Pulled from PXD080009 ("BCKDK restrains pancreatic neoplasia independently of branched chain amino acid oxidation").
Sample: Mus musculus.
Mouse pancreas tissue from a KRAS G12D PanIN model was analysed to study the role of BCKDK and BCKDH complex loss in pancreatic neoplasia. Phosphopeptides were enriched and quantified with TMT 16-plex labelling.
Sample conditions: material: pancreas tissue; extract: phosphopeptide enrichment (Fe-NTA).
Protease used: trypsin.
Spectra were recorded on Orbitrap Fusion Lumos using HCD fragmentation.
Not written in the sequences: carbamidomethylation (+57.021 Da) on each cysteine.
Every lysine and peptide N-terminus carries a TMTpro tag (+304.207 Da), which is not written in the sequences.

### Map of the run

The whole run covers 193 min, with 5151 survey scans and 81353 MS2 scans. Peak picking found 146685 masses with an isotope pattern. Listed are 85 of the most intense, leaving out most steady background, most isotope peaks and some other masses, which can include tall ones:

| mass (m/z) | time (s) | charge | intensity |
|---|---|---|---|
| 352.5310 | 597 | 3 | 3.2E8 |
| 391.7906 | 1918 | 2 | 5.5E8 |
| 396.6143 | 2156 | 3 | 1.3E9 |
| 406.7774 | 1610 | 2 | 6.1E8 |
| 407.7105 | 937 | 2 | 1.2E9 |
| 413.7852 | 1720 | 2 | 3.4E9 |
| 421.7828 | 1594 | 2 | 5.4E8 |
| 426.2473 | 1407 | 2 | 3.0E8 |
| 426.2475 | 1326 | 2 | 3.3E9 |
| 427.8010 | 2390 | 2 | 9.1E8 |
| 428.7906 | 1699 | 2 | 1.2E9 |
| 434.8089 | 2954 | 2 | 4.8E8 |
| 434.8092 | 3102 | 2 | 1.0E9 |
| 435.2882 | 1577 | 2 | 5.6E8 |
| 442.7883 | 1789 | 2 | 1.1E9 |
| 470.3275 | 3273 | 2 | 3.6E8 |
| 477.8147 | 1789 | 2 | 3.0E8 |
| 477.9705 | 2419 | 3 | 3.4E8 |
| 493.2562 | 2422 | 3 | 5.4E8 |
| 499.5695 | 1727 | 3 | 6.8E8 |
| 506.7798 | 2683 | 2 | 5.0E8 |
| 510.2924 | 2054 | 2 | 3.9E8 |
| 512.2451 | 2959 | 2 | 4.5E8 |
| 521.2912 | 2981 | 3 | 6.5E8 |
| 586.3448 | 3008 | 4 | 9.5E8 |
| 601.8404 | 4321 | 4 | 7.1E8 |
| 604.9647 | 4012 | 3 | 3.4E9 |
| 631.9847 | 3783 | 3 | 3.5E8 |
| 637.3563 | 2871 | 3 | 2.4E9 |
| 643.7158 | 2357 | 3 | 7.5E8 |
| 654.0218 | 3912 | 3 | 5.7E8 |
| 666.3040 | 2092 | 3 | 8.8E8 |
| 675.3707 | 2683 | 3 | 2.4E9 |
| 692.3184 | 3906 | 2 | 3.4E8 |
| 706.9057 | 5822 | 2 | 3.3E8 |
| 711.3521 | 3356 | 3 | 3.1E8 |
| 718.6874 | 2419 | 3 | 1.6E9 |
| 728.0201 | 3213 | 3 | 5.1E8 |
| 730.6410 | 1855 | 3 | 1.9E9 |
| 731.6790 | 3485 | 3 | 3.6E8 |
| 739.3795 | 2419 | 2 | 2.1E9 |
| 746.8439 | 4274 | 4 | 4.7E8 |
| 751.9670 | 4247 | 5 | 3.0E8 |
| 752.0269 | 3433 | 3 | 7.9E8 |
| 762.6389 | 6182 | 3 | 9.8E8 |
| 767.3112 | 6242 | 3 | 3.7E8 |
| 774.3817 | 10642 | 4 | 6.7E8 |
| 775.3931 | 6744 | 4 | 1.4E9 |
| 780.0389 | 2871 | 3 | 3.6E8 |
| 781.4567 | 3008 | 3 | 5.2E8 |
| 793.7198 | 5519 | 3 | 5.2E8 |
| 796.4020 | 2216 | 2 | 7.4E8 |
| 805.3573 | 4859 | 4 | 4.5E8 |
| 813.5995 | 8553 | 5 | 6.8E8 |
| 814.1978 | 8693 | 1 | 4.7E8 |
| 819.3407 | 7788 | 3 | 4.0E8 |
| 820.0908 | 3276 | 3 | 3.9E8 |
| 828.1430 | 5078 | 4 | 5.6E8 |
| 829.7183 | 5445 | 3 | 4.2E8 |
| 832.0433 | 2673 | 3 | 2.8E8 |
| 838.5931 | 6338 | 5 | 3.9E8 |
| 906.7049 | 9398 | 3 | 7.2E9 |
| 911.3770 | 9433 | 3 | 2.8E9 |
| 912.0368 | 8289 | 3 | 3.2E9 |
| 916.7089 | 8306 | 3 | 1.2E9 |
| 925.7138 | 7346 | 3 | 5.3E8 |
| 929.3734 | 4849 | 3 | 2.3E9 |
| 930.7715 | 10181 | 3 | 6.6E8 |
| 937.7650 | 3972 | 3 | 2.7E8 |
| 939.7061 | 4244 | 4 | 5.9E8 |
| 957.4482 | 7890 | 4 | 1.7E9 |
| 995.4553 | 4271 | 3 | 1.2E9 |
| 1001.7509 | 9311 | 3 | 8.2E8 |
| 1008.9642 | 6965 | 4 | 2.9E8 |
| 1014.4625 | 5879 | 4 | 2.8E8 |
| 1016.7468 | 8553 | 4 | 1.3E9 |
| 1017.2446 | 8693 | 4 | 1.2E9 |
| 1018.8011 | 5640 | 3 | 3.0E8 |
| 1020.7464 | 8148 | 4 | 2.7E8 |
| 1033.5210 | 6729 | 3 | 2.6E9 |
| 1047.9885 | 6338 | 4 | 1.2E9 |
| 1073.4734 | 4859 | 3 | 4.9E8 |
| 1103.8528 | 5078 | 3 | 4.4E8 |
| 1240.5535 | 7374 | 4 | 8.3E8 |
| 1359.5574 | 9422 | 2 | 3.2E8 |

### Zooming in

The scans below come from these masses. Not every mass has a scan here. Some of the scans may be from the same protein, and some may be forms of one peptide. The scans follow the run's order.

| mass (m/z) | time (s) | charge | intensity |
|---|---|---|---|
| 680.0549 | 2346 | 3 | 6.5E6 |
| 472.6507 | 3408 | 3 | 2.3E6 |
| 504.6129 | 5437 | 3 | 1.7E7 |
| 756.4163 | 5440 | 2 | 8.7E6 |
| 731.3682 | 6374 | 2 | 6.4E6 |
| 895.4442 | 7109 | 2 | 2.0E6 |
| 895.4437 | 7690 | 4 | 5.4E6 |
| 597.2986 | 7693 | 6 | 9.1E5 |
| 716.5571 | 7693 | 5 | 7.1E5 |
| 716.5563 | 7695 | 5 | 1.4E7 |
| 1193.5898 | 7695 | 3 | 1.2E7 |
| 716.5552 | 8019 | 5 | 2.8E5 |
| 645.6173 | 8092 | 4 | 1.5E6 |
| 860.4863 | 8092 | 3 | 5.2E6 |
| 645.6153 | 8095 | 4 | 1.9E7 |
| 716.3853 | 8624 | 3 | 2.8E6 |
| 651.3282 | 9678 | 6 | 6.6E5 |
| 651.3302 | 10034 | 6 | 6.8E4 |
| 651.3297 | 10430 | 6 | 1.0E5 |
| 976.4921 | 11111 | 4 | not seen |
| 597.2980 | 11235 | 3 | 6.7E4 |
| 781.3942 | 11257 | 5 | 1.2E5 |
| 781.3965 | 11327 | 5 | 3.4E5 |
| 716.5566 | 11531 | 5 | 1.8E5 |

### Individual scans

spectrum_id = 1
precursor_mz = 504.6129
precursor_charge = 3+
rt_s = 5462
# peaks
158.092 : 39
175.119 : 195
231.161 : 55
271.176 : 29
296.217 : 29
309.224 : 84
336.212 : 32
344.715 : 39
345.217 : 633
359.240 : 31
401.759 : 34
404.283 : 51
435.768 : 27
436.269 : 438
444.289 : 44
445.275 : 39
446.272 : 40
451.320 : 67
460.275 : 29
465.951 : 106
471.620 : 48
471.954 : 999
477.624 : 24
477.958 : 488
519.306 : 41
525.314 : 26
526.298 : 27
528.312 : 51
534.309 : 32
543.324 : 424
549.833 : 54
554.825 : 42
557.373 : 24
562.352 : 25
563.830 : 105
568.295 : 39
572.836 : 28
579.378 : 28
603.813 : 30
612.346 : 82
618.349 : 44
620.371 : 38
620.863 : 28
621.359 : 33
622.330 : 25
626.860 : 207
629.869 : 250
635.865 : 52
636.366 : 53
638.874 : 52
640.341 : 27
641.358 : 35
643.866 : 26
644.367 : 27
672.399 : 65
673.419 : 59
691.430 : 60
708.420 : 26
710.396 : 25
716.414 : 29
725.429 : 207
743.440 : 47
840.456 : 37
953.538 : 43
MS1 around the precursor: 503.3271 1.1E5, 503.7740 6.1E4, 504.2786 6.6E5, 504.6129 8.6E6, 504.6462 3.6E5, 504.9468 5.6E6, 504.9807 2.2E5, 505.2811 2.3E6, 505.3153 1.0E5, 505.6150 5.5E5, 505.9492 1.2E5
Rank 1: RIDIS[Phospho]PSALR
Chance of being right: 99%
Runners-up: nothing close
Peak annotations:
y1-NH3: 158.092
y1: 175.119
b1++: 231.161
y2-NH3: 271.176
b3-H2O++: 336.212
b3++: 345.217
y3: 359.240
b4++: 401.759
b5-H3PO4++: 436.269
y4: 446.272
p-H3PO4+++: 471.954
y5-H2O: 525.314
y5-NH3: 526.298
b7-H3PO4++: 528.312
y5: 543.324
b2-NH3: 557.373
b8-H3PO4++: 563.830
b7-H2O++: 568.295
b8-H2O++: 603.813
y6-H3PO4: 612.346
b9-H3PO4++: 620.371
b3-NH3: 672.399
y7-H3PO4: 725.429
y8-H3PO4: 840.456
y9-H3PO4: 953.538

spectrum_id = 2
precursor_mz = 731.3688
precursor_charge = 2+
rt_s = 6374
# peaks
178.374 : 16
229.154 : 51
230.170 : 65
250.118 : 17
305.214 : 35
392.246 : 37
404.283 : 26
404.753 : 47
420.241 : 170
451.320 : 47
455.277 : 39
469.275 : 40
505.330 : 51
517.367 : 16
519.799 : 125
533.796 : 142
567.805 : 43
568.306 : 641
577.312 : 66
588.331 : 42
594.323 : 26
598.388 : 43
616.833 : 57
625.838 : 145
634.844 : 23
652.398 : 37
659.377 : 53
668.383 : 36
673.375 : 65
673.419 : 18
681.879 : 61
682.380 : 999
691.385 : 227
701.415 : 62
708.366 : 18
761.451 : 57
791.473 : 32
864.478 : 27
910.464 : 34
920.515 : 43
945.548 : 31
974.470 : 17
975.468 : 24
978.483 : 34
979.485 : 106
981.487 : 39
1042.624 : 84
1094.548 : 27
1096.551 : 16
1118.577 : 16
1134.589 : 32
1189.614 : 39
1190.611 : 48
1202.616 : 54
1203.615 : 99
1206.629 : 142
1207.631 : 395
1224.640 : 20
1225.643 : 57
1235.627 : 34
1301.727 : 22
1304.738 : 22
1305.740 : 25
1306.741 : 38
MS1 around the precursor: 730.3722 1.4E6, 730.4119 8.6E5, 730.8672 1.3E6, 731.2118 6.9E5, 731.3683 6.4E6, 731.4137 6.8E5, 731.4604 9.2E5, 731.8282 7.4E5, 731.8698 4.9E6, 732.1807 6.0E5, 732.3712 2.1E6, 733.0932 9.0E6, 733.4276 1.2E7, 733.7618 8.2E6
Rank 1: SIFREES[Phospho]PL
Chance of being right: 99%
Runners-up: nothing close
Peak annotations:
y2: 229.154
cleaved tag: 305.214
b1: 392.246
b4++: 404.753
b5++: 469.275
b2: 505.330
b6++: 533.796
b7-H3PO4++: 568.306
b8-H3PO4++: 616.833
b3: 652.398
p-H3PO4++: 682.380
b4-NH3: 791.473
b5-NH3: 920.515

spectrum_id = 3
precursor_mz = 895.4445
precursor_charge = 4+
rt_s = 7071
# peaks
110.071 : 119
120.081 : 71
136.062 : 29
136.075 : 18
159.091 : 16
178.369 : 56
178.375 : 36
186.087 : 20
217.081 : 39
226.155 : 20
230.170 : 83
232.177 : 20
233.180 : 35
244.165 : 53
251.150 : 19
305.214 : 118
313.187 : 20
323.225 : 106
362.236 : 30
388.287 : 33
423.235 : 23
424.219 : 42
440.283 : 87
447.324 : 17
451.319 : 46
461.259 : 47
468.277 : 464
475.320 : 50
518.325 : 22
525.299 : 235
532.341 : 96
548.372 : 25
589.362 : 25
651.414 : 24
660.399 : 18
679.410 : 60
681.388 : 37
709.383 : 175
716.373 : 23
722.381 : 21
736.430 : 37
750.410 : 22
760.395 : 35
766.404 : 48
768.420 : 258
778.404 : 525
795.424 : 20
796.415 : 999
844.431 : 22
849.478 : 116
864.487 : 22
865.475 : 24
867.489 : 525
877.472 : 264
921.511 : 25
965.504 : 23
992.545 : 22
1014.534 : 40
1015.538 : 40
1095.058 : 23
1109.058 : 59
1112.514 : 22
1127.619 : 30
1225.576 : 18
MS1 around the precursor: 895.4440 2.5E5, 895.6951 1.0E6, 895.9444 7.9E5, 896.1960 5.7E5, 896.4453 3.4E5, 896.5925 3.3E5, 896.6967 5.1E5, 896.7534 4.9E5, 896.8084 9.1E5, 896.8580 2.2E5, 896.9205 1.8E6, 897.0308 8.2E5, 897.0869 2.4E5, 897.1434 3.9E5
Rank 1: GIGFGQGAGCLSTDTGEHLGLQFQQS[Phospho]PK
Chance of being right: 85%
Runners-up: nothing close
Peak annotations:
immonium H: 110.071
immonium F: 120.081
cleaved tag: 305.214
b1: 362.236
a2: 447.324
y1: 451.319
b2: 475.320
b3: 532.341
y2: 548.372
a4: 651.414
b4: 679.410
b5: 736.430
b6: 864.487
b7: 921.511
b8: 992.545

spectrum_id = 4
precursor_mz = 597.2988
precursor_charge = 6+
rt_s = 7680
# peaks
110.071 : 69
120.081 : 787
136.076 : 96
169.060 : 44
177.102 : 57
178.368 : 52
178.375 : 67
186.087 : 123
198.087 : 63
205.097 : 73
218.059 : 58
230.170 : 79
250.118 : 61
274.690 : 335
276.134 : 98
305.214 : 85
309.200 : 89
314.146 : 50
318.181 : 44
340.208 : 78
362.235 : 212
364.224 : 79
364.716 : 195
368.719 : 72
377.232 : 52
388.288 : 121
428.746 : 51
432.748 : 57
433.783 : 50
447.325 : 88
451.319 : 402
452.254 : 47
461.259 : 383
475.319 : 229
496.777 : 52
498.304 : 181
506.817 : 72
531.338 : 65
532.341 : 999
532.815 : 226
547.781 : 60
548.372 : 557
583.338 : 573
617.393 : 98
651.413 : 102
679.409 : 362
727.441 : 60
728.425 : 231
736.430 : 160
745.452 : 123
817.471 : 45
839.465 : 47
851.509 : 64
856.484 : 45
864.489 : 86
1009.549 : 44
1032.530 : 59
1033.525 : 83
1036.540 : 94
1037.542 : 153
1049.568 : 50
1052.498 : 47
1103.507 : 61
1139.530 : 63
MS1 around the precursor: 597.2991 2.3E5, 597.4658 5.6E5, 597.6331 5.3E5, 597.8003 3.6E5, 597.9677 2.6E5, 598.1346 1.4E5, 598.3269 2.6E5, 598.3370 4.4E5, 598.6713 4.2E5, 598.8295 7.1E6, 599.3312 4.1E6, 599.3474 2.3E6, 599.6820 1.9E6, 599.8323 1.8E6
Same neutral mass as scan 3, in a different charge state, but 10 min later. Recurring here: scan 3's b1, b2, b3, b4, b5, b6, y1 and y2.
Rank 1: GIGFGQGAGCLSTDTGEHLGLQFQQS[Phospho]PK
Chance of being right: 90%
Runners-up: nothing close
Peak annotations:
immonium H: 110.071
immonium F: 120.081
int. GF-CO: 177.102
int. GQ: 186.087
int. GF: 205.097
int. GC: 218.059
y2++: 274.690
int. QF: 276.134
cleaved tag: 305.214
y3-H3PO4++: 309.200
int. GQGA: 314.146
int. IGF: 318.181
b1: 362.235
a2: 447.325
y1: 451.319
b2: 475.319
b3: 532.341
y2: 548.372
y3-H3PO4: 617.393
a4: 651.413
b4: 679.409
b5: 736.430
y4-H3PO4: 745.452
b6: 864.489
y16-H3PO4++: 1036.540
b9: 1049.568

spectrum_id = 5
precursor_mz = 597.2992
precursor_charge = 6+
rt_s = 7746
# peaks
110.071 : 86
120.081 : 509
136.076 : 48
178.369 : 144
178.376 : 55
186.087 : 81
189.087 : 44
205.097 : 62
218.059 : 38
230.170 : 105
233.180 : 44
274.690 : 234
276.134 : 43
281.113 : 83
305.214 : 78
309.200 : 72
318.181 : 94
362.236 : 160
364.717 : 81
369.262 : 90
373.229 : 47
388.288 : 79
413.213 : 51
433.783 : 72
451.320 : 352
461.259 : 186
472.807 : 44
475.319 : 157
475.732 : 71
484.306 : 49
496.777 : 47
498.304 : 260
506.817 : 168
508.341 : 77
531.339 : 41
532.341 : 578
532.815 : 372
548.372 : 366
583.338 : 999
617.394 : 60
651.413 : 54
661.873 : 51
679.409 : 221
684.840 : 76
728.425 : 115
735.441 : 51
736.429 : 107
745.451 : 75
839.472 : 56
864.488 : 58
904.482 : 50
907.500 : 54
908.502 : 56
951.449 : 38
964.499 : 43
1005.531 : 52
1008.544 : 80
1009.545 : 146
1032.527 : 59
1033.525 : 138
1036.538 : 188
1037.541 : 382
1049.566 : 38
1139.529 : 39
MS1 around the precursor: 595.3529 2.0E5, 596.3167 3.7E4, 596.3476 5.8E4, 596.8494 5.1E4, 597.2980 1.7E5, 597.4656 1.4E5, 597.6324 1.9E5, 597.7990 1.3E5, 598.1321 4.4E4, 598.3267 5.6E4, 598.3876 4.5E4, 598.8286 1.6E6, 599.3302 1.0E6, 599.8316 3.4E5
Same precursor as scan 4. The peaks in common include scan 4's b3, b4, b5, b6, b9, y1, y2 and y2++.
Rank 1: GIGFGQGAGCLSTDTGEHLGLQFQQS[Phospho]PK
Chance of being right: 90%
Runners-up: nothing close
Peak annotations:
immonium H: 110.071
immonium F: 120.081
int. GQ: 186.087
int. ST: 189.087
int. GF: 205.097
int. GC: 218.059
y2++: 274.690
int. QF: 276.134
cleaved tag: 305.214
y3-H3PO4++: 309.200
int. IGF: 318.181
b1: 362.236
y4-H3PO4++: 373.229
y4-H2O++: 413.213
y1: 451.320
b2: 475.319
b3: 532.341
y2: 548.372
y3-H3PO4: 617.394
a4: 651.413
b4: 679.409
b5: 736.429
y4-H3PO4: 745.451
b6: 864.488
b7-NH3: 904.482
y16-H3PO4++: 1036.538
b9: 1049.566

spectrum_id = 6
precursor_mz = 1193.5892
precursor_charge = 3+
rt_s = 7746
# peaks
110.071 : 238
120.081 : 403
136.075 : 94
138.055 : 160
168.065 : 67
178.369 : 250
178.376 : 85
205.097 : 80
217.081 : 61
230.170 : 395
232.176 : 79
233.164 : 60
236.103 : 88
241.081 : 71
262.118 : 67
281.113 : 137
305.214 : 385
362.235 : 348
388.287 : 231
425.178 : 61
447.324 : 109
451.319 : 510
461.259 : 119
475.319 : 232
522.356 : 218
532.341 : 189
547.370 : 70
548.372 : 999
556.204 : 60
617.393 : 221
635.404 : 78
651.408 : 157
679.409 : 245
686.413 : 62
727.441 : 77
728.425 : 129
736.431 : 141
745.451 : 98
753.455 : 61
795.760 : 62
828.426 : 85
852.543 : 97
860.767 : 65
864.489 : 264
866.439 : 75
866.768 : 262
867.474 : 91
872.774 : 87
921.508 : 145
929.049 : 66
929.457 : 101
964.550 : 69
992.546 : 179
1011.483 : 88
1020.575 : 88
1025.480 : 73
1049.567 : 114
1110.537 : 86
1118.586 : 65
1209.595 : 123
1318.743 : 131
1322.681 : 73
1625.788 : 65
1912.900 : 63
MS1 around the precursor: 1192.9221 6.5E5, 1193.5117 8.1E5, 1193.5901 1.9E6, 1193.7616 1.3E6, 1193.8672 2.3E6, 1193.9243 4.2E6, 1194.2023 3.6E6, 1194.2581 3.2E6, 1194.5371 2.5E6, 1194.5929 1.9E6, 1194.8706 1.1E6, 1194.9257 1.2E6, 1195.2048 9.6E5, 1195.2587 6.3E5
Same neutral mass as scan 3, in a different charge state, but 11 min later. Recurring here: scan 3's b3, b4, b5, b6, b7, b8, y1 and y2.
Rank 1: GIGFGQGAGCLSTDTGEHLGLQFQQS[Phospho]PK
Chance of being right: 99%
Runners-up: nothing close
Peak annotations:
immonium H: 110.071
immonium F: 120.081
int. GF: 205.097
int. TD: 217.081
int. GFG: 262.118
cleaved tag: 305.214
b1: 362.235
int. TGEH: 425.178
a2: 447.324
y1: 451.319
b2: 475.319
b3: 532.341
y2: 548.372
y3-H3PO4: 617.393
b4: 679.409
b5: 736.431
y4-H3PO4: 745.451
b6: 864.489
b7: 921.508
a8: 964.550
b8: 992.546
y6-H3PO4: 1020.575
b18++: 1025.480
b9: 1049.567
b20++: 1110.537
b10: 1209.595
y9-H3PO4: 1318.743
b11: 1322.681
b14: 1625.788
b17: 1912.900

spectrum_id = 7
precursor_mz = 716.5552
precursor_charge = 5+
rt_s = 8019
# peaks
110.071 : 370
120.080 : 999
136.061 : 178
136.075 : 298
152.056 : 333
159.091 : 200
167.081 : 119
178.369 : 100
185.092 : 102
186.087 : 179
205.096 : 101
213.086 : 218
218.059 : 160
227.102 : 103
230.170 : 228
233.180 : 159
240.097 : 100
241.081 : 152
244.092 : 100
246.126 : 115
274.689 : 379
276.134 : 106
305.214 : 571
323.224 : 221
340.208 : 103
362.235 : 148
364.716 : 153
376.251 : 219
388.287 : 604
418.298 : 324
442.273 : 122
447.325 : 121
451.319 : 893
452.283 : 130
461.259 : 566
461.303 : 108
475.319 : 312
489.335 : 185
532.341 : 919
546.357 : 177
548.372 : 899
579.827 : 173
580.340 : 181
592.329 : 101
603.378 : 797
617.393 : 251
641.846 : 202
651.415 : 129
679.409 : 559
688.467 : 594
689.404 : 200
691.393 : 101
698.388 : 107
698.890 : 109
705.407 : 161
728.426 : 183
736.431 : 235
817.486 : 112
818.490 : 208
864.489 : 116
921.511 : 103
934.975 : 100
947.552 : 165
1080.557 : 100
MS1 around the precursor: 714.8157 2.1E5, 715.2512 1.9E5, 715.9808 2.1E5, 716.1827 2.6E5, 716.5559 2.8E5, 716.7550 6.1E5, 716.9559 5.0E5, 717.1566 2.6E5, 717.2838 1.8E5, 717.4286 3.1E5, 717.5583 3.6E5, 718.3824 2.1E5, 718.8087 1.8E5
Same neutral mass as scan 6, at another charge, but 5 min later. Recurring here: scan 6's b2, b3, b4, b5, b6, b7, y1 and y2.
Rank 1: GIGFGQGAGCLSTDTGEHLGLQFQQS[Phospho]PK
Chance of being right: 90%
Runners-up: nothing close
Peak annotations:
immonium H: 110.071
immonium F: 120.080
int. GAG: 186.087
y2++: 274.689
cleaved tag: 305.214
b1: 362.235
a2: 447.325
y1: 451.319
b2: 475.319
b3: 532.341
y2: 548.372
y3-H3PO4: 617.393
a4: 651.415
b4: 679.409
b5: 736.431
b6: 864.489
b7: 921.511

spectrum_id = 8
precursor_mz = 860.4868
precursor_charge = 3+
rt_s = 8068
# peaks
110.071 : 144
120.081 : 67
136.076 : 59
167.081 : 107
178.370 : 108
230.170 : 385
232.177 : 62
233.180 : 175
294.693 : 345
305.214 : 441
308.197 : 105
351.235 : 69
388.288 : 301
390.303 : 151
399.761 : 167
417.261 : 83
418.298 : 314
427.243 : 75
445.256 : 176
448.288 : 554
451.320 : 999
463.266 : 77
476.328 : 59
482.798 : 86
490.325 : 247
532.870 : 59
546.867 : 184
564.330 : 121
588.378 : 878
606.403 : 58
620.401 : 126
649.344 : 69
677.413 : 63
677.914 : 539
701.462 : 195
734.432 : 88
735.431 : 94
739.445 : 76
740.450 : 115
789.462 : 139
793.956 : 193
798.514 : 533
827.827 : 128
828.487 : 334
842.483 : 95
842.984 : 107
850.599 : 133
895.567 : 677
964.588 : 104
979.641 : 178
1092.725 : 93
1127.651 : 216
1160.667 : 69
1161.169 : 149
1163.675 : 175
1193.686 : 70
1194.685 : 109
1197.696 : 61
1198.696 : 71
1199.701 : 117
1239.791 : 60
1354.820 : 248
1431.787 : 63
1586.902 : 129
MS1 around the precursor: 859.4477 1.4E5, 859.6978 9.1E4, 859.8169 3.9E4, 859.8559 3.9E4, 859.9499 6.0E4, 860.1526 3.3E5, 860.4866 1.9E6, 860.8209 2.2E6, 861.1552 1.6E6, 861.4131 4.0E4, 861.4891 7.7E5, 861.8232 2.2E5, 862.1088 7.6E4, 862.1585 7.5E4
Rank 1: LKELFDYS[Phospho]PPLHK
Chance of being right: 99%
Runners-up: nothing close
Peak annotations:
immonium H: 110.071
immonium F: 120.081
immonium Y: 136.076
y2++: 294.693
cleaved tag: 305.214
int. PPL: 308.197
y3++: 351.235
a1: 390.303
y4++: 399.761
b1: 418.298
int. PPLH: 445.256
y5++: 448.288
y1: 451.320
y6-H3PO4++: 482.798
b3++: 490.325
b4++: 546.867
y7-H3PO4++: 564.330
y2: 588.378
b5++: 620.401
b6++: 677.914
y3: 701.462
b8-H3PO4++: 793.956
y4: 798.514
p-H3PO4+++: 827.827
b9-H3PO4++: 842.483
b9-H3PO4++ iso1: 842.984
b2: 850.599
y5: 895.567
y6-H3PO4: 964.588
b3: 979.641
b4: 1092.725
y7-H3PO4: 1127.651
b5: 1239.791
b6: 1354.820
b8-H3PO4: 1586.902

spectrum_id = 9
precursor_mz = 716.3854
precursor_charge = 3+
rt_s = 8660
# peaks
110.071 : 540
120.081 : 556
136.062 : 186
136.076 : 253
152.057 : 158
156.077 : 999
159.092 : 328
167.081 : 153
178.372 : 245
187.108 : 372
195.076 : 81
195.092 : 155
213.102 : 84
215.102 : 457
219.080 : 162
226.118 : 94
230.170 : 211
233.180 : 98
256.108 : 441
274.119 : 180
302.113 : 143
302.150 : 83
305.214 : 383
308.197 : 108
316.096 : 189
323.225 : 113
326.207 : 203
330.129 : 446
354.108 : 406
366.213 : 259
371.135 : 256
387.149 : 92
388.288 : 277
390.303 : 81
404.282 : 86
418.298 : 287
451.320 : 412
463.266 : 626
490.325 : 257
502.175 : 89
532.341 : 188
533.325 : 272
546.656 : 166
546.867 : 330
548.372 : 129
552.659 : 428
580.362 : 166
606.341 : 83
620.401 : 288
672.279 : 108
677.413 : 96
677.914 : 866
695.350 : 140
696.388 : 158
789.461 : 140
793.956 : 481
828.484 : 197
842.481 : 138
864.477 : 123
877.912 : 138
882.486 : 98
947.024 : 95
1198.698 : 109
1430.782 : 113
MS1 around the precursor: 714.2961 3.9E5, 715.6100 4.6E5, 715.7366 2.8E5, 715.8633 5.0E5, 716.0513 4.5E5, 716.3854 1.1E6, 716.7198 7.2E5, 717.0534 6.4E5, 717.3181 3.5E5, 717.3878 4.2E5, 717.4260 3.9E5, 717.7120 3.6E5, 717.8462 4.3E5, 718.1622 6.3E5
Relative to scan 8, the neutral mass is about 432.30 Da lighter. Shared peaks include that scan's b1, b3++, b4++, b5++ and b6++. Moved by the same mass: scan 8's y2 to 156.077 (y1 here), y4 to 366.213 (y3 here), y5 to 463.266 (y4 here).
Rank 1: LKELFDYS[Phospho]PPLH
Chance of being right: 99%
Runners-up: nothing close
Peak annotations:
immonium H: 110.071
immonium F: 120.081
immonium Y: 136.076
y1: 156.077
cleaved tag: 305.214
int. PPL: 308.197
y3: 366.213
a1: 390.303
b1: 418.298
y4: 463.266
b3++: 490.325
b4++: 546.867
b5++: 620.401
b6++: 677.914
y6-H3PO4: 695.350
b8-H3PO4++: 793.956
b9-H3PO4++: 842.481

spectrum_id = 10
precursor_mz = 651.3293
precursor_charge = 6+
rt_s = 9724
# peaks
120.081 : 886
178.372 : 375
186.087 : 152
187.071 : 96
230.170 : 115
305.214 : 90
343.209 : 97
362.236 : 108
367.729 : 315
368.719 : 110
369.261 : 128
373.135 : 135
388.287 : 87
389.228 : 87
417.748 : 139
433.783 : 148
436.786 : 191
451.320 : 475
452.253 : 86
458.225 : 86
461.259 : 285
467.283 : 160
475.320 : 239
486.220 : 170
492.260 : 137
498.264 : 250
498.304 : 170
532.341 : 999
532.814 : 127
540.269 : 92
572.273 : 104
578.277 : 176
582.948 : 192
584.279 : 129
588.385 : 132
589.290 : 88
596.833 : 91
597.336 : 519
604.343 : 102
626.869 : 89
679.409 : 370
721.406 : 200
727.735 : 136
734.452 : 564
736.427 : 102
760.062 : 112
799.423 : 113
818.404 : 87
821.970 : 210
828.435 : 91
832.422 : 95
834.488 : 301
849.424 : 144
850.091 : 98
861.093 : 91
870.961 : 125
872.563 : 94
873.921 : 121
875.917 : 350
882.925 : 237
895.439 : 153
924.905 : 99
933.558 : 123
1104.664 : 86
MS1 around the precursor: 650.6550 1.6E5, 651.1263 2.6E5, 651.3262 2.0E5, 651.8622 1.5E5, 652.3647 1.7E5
Compared with scan 5, this peptide measures about 324.18 Da heavier. Recurring here: scan 5's b1, b2, b3, b4 and b5. Shifted by that mass, divided by the ion's charge: that scan's y2 to 872.563 (y5 here), y2++ to 436.786 (y5++ here).
Rank 1: GIGFGQGAGCLSTDTGEHLGLQFQQS[Phospho]PKPAR
Chance of being right: 90%
Runners-up: nothing close
Peak annotations:
immonium F: 120.081
int. GAG: 186.087
cleaved tag: 305.214
y3: 343.209
b1: 362.236
y5++: 436.786
b2: 475.320
b3: 532.341
b4: 679.409
b5: 736.427
y17+++: 760.062
y12-H3PO4++: 821.970
y20+++: 861.093
y12++: 870.961
y5: 872.563
Likely co-fragmented peptide: TSDLIVLGLPWK, charge 3, m/z 650.73; its peaks: y1 451.320, b4 721.406, y3 734.452, b5 834.488, b6 933.558

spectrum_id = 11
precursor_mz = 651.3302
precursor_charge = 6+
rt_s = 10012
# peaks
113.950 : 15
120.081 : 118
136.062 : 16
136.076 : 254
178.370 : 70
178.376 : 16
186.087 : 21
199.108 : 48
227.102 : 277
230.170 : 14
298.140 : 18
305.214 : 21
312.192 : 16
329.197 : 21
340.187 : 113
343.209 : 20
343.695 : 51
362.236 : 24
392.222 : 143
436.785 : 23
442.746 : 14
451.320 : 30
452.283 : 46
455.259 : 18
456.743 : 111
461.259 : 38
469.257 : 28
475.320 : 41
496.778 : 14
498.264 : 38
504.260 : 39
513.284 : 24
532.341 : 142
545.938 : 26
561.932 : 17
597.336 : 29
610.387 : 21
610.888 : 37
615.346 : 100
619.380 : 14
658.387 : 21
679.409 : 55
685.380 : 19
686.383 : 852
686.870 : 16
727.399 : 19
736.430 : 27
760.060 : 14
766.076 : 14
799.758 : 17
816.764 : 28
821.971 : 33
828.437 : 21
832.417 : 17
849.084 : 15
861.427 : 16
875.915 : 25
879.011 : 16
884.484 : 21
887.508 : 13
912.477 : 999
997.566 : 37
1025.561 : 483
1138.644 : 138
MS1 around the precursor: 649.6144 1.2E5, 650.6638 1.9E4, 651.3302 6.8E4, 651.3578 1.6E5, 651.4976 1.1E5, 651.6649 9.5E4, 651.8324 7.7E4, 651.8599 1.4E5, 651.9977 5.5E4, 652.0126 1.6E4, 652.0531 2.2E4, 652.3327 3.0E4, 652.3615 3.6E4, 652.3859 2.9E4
The same precursor as scan 10, but 5 min later. The peaks in common include that scan's b1, b2, b3, b4, b5, y3, y5++ and y17+++.
Rank 1: GIGFGQGAGCLSTDTGEHLGLQFQQS[Phospho]PKPAR
Chance of being right: 85%
Runners-up: nothing close
Peak annotations:
immonium F: 120.081
cleaved tag: 305.214
y3: 343.209
b1: 362.236
y5++: 436.785
b2: 475.320
b3: 532.341
b4: 679.409
b5: 736.430
y17+++: 760.060
y12-H3PO4++: 821.971

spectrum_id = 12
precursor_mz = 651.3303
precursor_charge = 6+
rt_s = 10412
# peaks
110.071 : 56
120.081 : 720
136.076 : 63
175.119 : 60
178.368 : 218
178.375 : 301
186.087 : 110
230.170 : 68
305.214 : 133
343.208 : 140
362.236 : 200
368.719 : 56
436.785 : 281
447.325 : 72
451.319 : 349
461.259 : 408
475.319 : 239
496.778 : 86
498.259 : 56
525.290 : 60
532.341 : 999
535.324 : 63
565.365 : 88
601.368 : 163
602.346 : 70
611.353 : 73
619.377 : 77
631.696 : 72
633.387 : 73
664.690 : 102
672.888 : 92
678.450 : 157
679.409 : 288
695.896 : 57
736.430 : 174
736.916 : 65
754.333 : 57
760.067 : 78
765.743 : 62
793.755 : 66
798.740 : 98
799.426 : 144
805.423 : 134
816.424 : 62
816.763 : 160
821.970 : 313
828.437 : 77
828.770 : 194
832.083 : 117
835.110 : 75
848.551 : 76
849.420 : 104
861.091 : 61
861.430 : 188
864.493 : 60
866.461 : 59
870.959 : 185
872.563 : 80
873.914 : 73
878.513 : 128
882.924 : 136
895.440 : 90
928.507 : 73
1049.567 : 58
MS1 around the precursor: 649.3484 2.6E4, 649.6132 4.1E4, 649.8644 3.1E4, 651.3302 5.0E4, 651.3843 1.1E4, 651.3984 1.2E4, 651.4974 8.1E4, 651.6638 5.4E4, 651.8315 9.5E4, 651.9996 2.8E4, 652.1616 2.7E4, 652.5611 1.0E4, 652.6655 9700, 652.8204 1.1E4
The same precursor as scan 11, but 7 min later. The peaks in common include that scan's b1, b2, b3, b4, b5, y3 and y5++.
Rank 1: GIGFGQGAGCLSTDTGEHLGLQFQQS[Phospho]PKPAR
Chance of being right: 99%
Runners-up: nothing close
Peak annotations:
immonium H: 110.071
immonium F: 120.081
y1: 175.119
int. GQ: 186.087
cleaved tag: 305.214
y3: 343.208
b1: 362.236
y5++: 436.785
a2: 447.325
b2: 475.319
b3: 532.341
y7-H3PO4++: 535.324
y9-H3PO4++: 672.888
b4: 679.409
b5: 736.430
y10-H3PO4++: 736.916
y12-H3PO4++: 821.970
y19+++: 832.083
y20+++: 861.091
b6: 864.493
y12++: 870.959
y5: 872.563
y13-H3PO4++: 878.513
b9: 1049.567

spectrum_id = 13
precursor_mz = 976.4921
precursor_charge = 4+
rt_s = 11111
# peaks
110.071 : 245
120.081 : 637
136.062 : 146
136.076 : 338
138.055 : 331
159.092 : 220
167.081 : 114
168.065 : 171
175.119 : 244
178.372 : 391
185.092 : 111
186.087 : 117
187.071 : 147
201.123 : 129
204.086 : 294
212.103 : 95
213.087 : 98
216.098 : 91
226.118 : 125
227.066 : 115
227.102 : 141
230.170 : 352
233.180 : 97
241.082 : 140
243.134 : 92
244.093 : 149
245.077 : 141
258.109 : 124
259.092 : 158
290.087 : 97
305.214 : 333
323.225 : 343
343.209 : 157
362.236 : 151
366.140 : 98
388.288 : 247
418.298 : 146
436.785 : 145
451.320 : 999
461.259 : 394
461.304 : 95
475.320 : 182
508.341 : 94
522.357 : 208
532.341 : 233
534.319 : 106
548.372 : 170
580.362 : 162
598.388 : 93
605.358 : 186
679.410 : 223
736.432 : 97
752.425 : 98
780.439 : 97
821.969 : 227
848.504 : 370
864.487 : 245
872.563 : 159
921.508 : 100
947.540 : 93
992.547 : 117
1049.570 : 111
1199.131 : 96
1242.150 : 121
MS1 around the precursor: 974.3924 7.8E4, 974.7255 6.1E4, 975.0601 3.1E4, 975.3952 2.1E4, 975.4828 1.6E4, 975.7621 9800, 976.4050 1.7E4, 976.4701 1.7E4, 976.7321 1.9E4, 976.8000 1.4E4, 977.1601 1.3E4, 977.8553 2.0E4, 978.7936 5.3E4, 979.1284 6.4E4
Same neutral mass as scan 12, at another charge, but 12 min later. The peaks in common include scan 12's b4, b5, b6, b9, y1, y3, y5 and y5++.
Rank 1: GIGFGQGAGCLSTDTGEHLGLQFQQS[Phospho]PKPAR
Chance of being right: 90%
Runners-up: nothing close
Peak annotations:
immonium H: 110.071
immonium F: 120.081
y1: 175.119
int. GAG: 186.087
cleaved tag: 305.214
y3: 343.209
b1: 362.236
y5++: 436.785
b2: 475.320
b3: 532.341
b4: 679.410
b5: 736.432
y12-H3PO4++: 821.969
b6: 864.487
y5: 872.563
b7: 921.508
b8: 992.547
b9: 1049.570
y20-H3PO4++: 1242.150

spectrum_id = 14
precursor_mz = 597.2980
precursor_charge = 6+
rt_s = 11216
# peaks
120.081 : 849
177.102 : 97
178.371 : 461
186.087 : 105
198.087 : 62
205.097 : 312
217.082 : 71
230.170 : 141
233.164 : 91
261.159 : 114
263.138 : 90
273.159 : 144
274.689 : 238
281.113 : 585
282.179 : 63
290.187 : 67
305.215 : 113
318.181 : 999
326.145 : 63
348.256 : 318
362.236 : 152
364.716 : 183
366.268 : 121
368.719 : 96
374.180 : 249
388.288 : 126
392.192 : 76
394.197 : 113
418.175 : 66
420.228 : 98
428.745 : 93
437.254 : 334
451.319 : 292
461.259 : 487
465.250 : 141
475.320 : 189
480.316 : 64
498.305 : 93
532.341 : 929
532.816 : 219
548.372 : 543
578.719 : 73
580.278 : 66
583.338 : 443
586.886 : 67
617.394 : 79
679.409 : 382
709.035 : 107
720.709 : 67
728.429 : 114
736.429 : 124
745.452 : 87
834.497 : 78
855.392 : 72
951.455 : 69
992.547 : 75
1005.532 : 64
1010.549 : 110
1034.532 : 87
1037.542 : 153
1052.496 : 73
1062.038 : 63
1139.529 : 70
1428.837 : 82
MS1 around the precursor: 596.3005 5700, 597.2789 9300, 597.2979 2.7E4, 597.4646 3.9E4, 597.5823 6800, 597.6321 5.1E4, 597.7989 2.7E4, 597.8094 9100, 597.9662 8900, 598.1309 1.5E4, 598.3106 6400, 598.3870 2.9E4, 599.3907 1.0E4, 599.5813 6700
Same neutral mass as scan 6, in a different charge state, but 58 min later. Recurring here: scan 6's b1, b2, b3, b4, b5, b8, y1 and y2.
Rank 1: GIGFGQGAGCLSTDTGEHLGLQFQQS[Phospho]PK
Chance of being right: 90%
Runners-up: nothing close
Peak annotations:
immonium F: 120.081
int. GAG: 186.087
y2++: 274.689
cleaved tag: 305.215
int. IGF: 318.181
b1: 362.236
int. GCLS: 418.175
y5-H3PO4++: 437.254
y1: 451.319
b2: 475.320
b3: 532.341
y2: 548.372
y3-H3PO4: 617.394
b4: 679.409
b5: 736.429
y4-H3PO4: 745.452
b8: 992.547

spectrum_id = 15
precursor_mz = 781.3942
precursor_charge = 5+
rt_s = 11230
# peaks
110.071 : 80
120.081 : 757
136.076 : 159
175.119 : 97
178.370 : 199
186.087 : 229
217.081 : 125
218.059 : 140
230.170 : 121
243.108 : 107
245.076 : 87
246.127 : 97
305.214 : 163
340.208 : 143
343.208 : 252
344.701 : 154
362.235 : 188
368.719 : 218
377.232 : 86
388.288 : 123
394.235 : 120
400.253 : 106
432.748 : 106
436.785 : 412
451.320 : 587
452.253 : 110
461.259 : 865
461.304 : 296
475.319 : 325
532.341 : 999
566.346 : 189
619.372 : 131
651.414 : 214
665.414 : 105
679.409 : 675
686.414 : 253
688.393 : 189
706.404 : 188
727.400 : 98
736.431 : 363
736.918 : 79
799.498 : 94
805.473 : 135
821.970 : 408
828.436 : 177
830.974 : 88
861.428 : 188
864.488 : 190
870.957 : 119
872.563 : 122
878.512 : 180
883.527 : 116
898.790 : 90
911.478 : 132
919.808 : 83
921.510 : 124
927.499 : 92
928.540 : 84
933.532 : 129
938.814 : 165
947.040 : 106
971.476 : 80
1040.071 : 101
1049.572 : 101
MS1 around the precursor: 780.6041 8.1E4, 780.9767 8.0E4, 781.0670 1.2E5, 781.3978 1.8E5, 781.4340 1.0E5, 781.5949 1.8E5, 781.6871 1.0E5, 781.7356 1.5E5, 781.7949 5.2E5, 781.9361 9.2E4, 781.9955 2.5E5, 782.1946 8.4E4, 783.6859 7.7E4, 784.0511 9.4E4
The same neutral mass as scan 10, at another charge, but 25 min later. The peaks in common include scan 10's b2, b3, b4, b5, y3, y5, y5++ and y12++.
Rank 1: GIGFGQGAGCLSTDTGEHLGLQFQQS[Phospho]PKPAR
Chance of being right: 99%
Runners-up: nothing close
Peak annotations:
immonium H: 110.071
immonium F: 120.081
y1: 175.119
int. GQ: 186.087
int. TD: 217.081
int. GC: 218.059
int. GQG: 243.108
cleaved tag: 305.214
y3: 343.208
b1: 362.235
y5++: 436.785
b2: 475.319
b3: 532.341
a4: 651.414
b4: 679.409
b5: 736.431
y10-H3PO4++: 736.918
y12-H3PO4++: 821.970
b6: 864.488
y12++: 870.957
y5: 872.563
y13-H3PO4++: 878.512
y21+++: 898.790
b7: 921.510
y13++: 927.499
y14-H3PO4++: 947.040
y16-H3PO4++: 1040.071
b9: 1049.572

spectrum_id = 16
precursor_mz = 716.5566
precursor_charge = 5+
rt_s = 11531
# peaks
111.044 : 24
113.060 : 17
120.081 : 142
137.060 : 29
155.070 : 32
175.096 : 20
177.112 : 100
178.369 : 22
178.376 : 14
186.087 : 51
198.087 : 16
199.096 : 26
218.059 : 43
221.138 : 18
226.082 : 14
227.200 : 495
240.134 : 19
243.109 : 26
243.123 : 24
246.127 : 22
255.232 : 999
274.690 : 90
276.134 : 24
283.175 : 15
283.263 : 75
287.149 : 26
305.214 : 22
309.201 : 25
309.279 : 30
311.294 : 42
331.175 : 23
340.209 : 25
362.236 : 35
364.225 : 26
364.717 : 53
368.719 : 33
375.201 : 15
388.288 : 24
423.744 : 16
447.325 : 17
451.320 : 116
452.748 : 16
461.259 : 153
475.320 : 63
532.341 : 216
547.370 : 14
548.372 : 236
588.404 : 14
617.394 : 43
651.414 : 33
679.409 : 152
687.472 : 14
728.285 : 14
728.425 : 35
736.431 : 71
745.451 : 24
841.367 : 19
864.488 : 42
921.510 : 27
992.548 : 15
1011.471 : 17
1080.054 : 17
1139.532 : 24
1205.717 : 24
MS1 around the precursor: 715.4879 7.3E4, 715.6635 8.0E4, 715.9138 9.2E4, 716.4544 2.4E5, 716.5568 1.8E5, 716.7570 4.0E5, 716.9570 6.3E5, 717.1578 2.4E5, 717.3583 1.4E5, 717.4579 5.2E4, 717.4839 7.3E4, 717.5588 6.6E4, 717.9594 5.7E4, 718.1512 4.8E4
The same neutral mass as scan 6, in a different charge state, but 63 min later. The peaks in common include scan 6's b3, b4, b5, b6, b7, b8, y1 and y2.
Rank 1: GIGFGQGAGCLSTDTGEHLGLQFQQS[Phospho]PK
Chance of being right: 90%
Runners-up: nothing close
Peak annotations:
immonium F: 120.081
int. GAG: 186.087
int. GQG: 243.109
y2++: 274.690
cleaved tag: 305.214
y3-H3PO4++: 309.201
b1: 362.236
int. IGFG: 375.201
a2: 447.325
y1: 451.320
b2: 475.320
b3: 532.341
y2: 548.372
y3-H3PO4: 617.394
a4: 651.414
b4: 679.409
b5: 736.431
y4-H3PO4: 745.451
b6: 864.488
b7: 921.510
b8: 992.548
y17-H3PO4++: 1080.054

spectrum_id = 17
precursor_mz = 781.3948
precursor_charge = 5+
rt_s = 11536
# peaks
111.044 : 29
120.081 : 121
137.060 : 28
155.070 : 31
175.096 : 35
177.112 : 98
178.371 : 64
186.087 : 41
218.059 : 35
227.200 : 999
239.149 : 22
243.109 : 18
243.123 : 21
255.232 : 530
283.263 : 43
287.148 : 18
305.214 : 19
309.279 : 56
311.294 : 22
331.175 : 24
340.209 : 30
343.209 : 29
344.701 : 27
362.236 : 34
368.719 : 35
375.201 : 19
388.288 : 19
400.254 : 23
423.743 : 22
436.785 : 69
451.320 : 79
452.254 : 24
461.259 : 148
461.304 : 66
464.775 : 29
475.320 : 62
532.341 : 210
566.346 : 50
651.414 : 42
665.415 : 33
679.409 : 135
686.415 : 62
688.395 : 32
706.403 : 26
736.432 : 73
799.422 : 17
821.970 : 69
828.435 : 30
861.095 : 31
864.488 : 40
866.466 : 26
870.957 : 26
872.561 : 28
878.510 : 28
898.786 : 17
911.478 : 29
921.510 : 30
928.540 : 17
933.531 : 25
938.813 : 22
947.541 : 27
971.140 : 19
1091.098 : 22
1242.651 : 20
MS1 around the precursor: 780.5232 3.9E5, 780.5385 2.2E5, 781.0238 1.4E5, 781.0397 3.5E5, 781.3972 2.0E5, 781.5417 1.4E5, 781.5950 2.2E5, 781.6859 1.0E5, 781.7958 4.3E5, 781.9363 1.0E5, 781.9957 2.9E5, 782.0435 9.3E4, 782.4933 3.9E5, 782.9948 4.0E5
Same neutral mass as scan 11, in a different charge state, but 25 min later. Shared peaks include scan 11's b1, b2, b3, b4, b5, y3 and y5++.
Rank 1: GIGFGQGAGCLSTDTGEHLGLQFQQS[Phospho]PKPAR
Chance of being right: 90%
Runners-up: nothing close
Peak annotations:
immonium F: 120.081
int. GAG: 186.087
int. GQG: 243.109
cleaved tag: 305.214
y3: 343.209
b1: 362.236
int. IGFG: 375.201
y5++: 436.785
b2: 475.320
b3: 532.341
a4: 651.414
b4: 679.409
b5: 736.432
y12-H3PO4++: 821.970
y20+++: 861.095
b6: 864.488
y12++: 870.957
y5: 872.561
y13-H3PO4++: 878.510
y21+++: 898.786
b7: 921.510
y23+++: 971.140

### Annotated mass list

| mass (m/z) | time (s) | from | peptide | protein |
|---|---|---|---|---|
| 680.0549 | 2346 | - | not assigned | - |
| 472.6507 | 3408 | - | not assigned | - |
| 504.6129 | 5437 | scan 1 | RIDIS[Phospho]PSALR | Bclaf1 |
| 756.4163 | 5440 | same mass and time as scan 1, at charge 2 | RIDIS[Phospho]PSALR | Bclaf1 |
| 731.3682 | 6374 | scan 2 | SIFREES[Phospho]PL | Bclaf1 |
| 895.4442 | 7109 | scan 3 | GIGFGQGAGCLSTDTGEHLGLQFQQS[Phospho]PK | Csrp3 |
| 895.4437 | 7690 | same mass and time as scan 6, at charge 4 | GIGFGQGAGCLSTDTGEHLGLQFQQS[Phospho]PK | Csrp3 |
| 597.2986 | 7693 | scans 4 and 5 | GIGFGQGAGCLSTDTGEHLGLQFQQS[Phospho]PK | Csrp3 |
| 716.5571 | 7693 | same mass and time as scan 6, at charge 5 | GIGFGQGAGCLSTDTGEHLGLQFQQS[Phospho]PK | Csrp3 |
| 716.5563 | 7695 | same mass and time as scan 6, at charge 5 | GIGFGQGAGCLSTDTGEHLGLQFQQS[Phospho]PK | Csrp3 |
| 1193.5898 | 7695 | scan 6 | GIGFGQGAGCLSTDTGEHLGLQFQQS[Phospho]PK | Csrp3 |
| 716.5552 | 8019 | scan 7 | GIGFGQGAGCLSTDTGEHLGLQFQQS[Phospho]PK | Csrp3 |
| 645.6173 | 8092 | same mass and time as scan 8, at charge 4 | LKELFDYS[Phospho]PPLHK | Bclaf1 |
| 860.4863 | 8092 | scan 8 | LKELFDYS[Phospho]PPLHK | Bclaf1 |
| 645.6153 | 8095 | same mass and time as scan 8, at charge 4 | LKELFDYS[Phospho]PPLHK | Bclaf1 |
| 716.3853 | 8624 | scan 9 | LKELFDYS[Phospho]PPLH | Bclaf1 |
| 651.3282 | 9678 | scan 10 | GIGFGQGAGCLSTDTGEHLGLQFQQS[Phospho]PKPAR | Csrp3 |
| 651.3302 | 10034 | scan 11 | GIGFGQGAGCLSTDTGEHLGLQFQQS[Phospho]PKPAR | Csrp3 |
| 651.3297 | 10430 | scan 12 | GIGFGQGAGCLSTDTGEHLGLQFQQS[Phospho]PKPAR | Csrp3 |
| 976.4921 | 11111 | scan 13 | GIGFGQGAGCLSTDTGEHLGLQFQQS[Phospho]PKPAR | Csrp3 |
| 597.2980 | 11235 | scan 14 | GIGFGQGAGCLSTDTGEHLGLQFQQS[Phospho]PK | Csrp3 |
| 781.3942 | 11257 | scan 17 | GIGFGQGAGCLSTDTGEHLGLQFQQS[Phospho]PKPAR | Csrp3 |
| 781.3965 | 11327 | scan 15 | GIGFGQGAGCLSTDTGEHLGLQFQQS[Phospho]PKPAR | Csrp3 |
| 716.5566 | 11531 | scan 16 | GIGFGQGAGCLSTDTGEHLGLQFQQS[Phospho]PK | Csrp3 |

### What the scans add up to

- Scans 1, 2, 8 and 9: 4 peptides of Bcl-2-associated transcription factor 1 (Bclaf1, Q8K019). These scans cover residues 503-515, 523-531 and 652-661 of its 919 residues.
- Scans 3, 4, 5, 6, 7, 10, 11, 12, 13, 14, 15, 16 and 17: 2 peptides of Cysteine and glycine-rich protein 3 (Csrp3, P50462). These scans cover residues 70-100 of its 194 residues.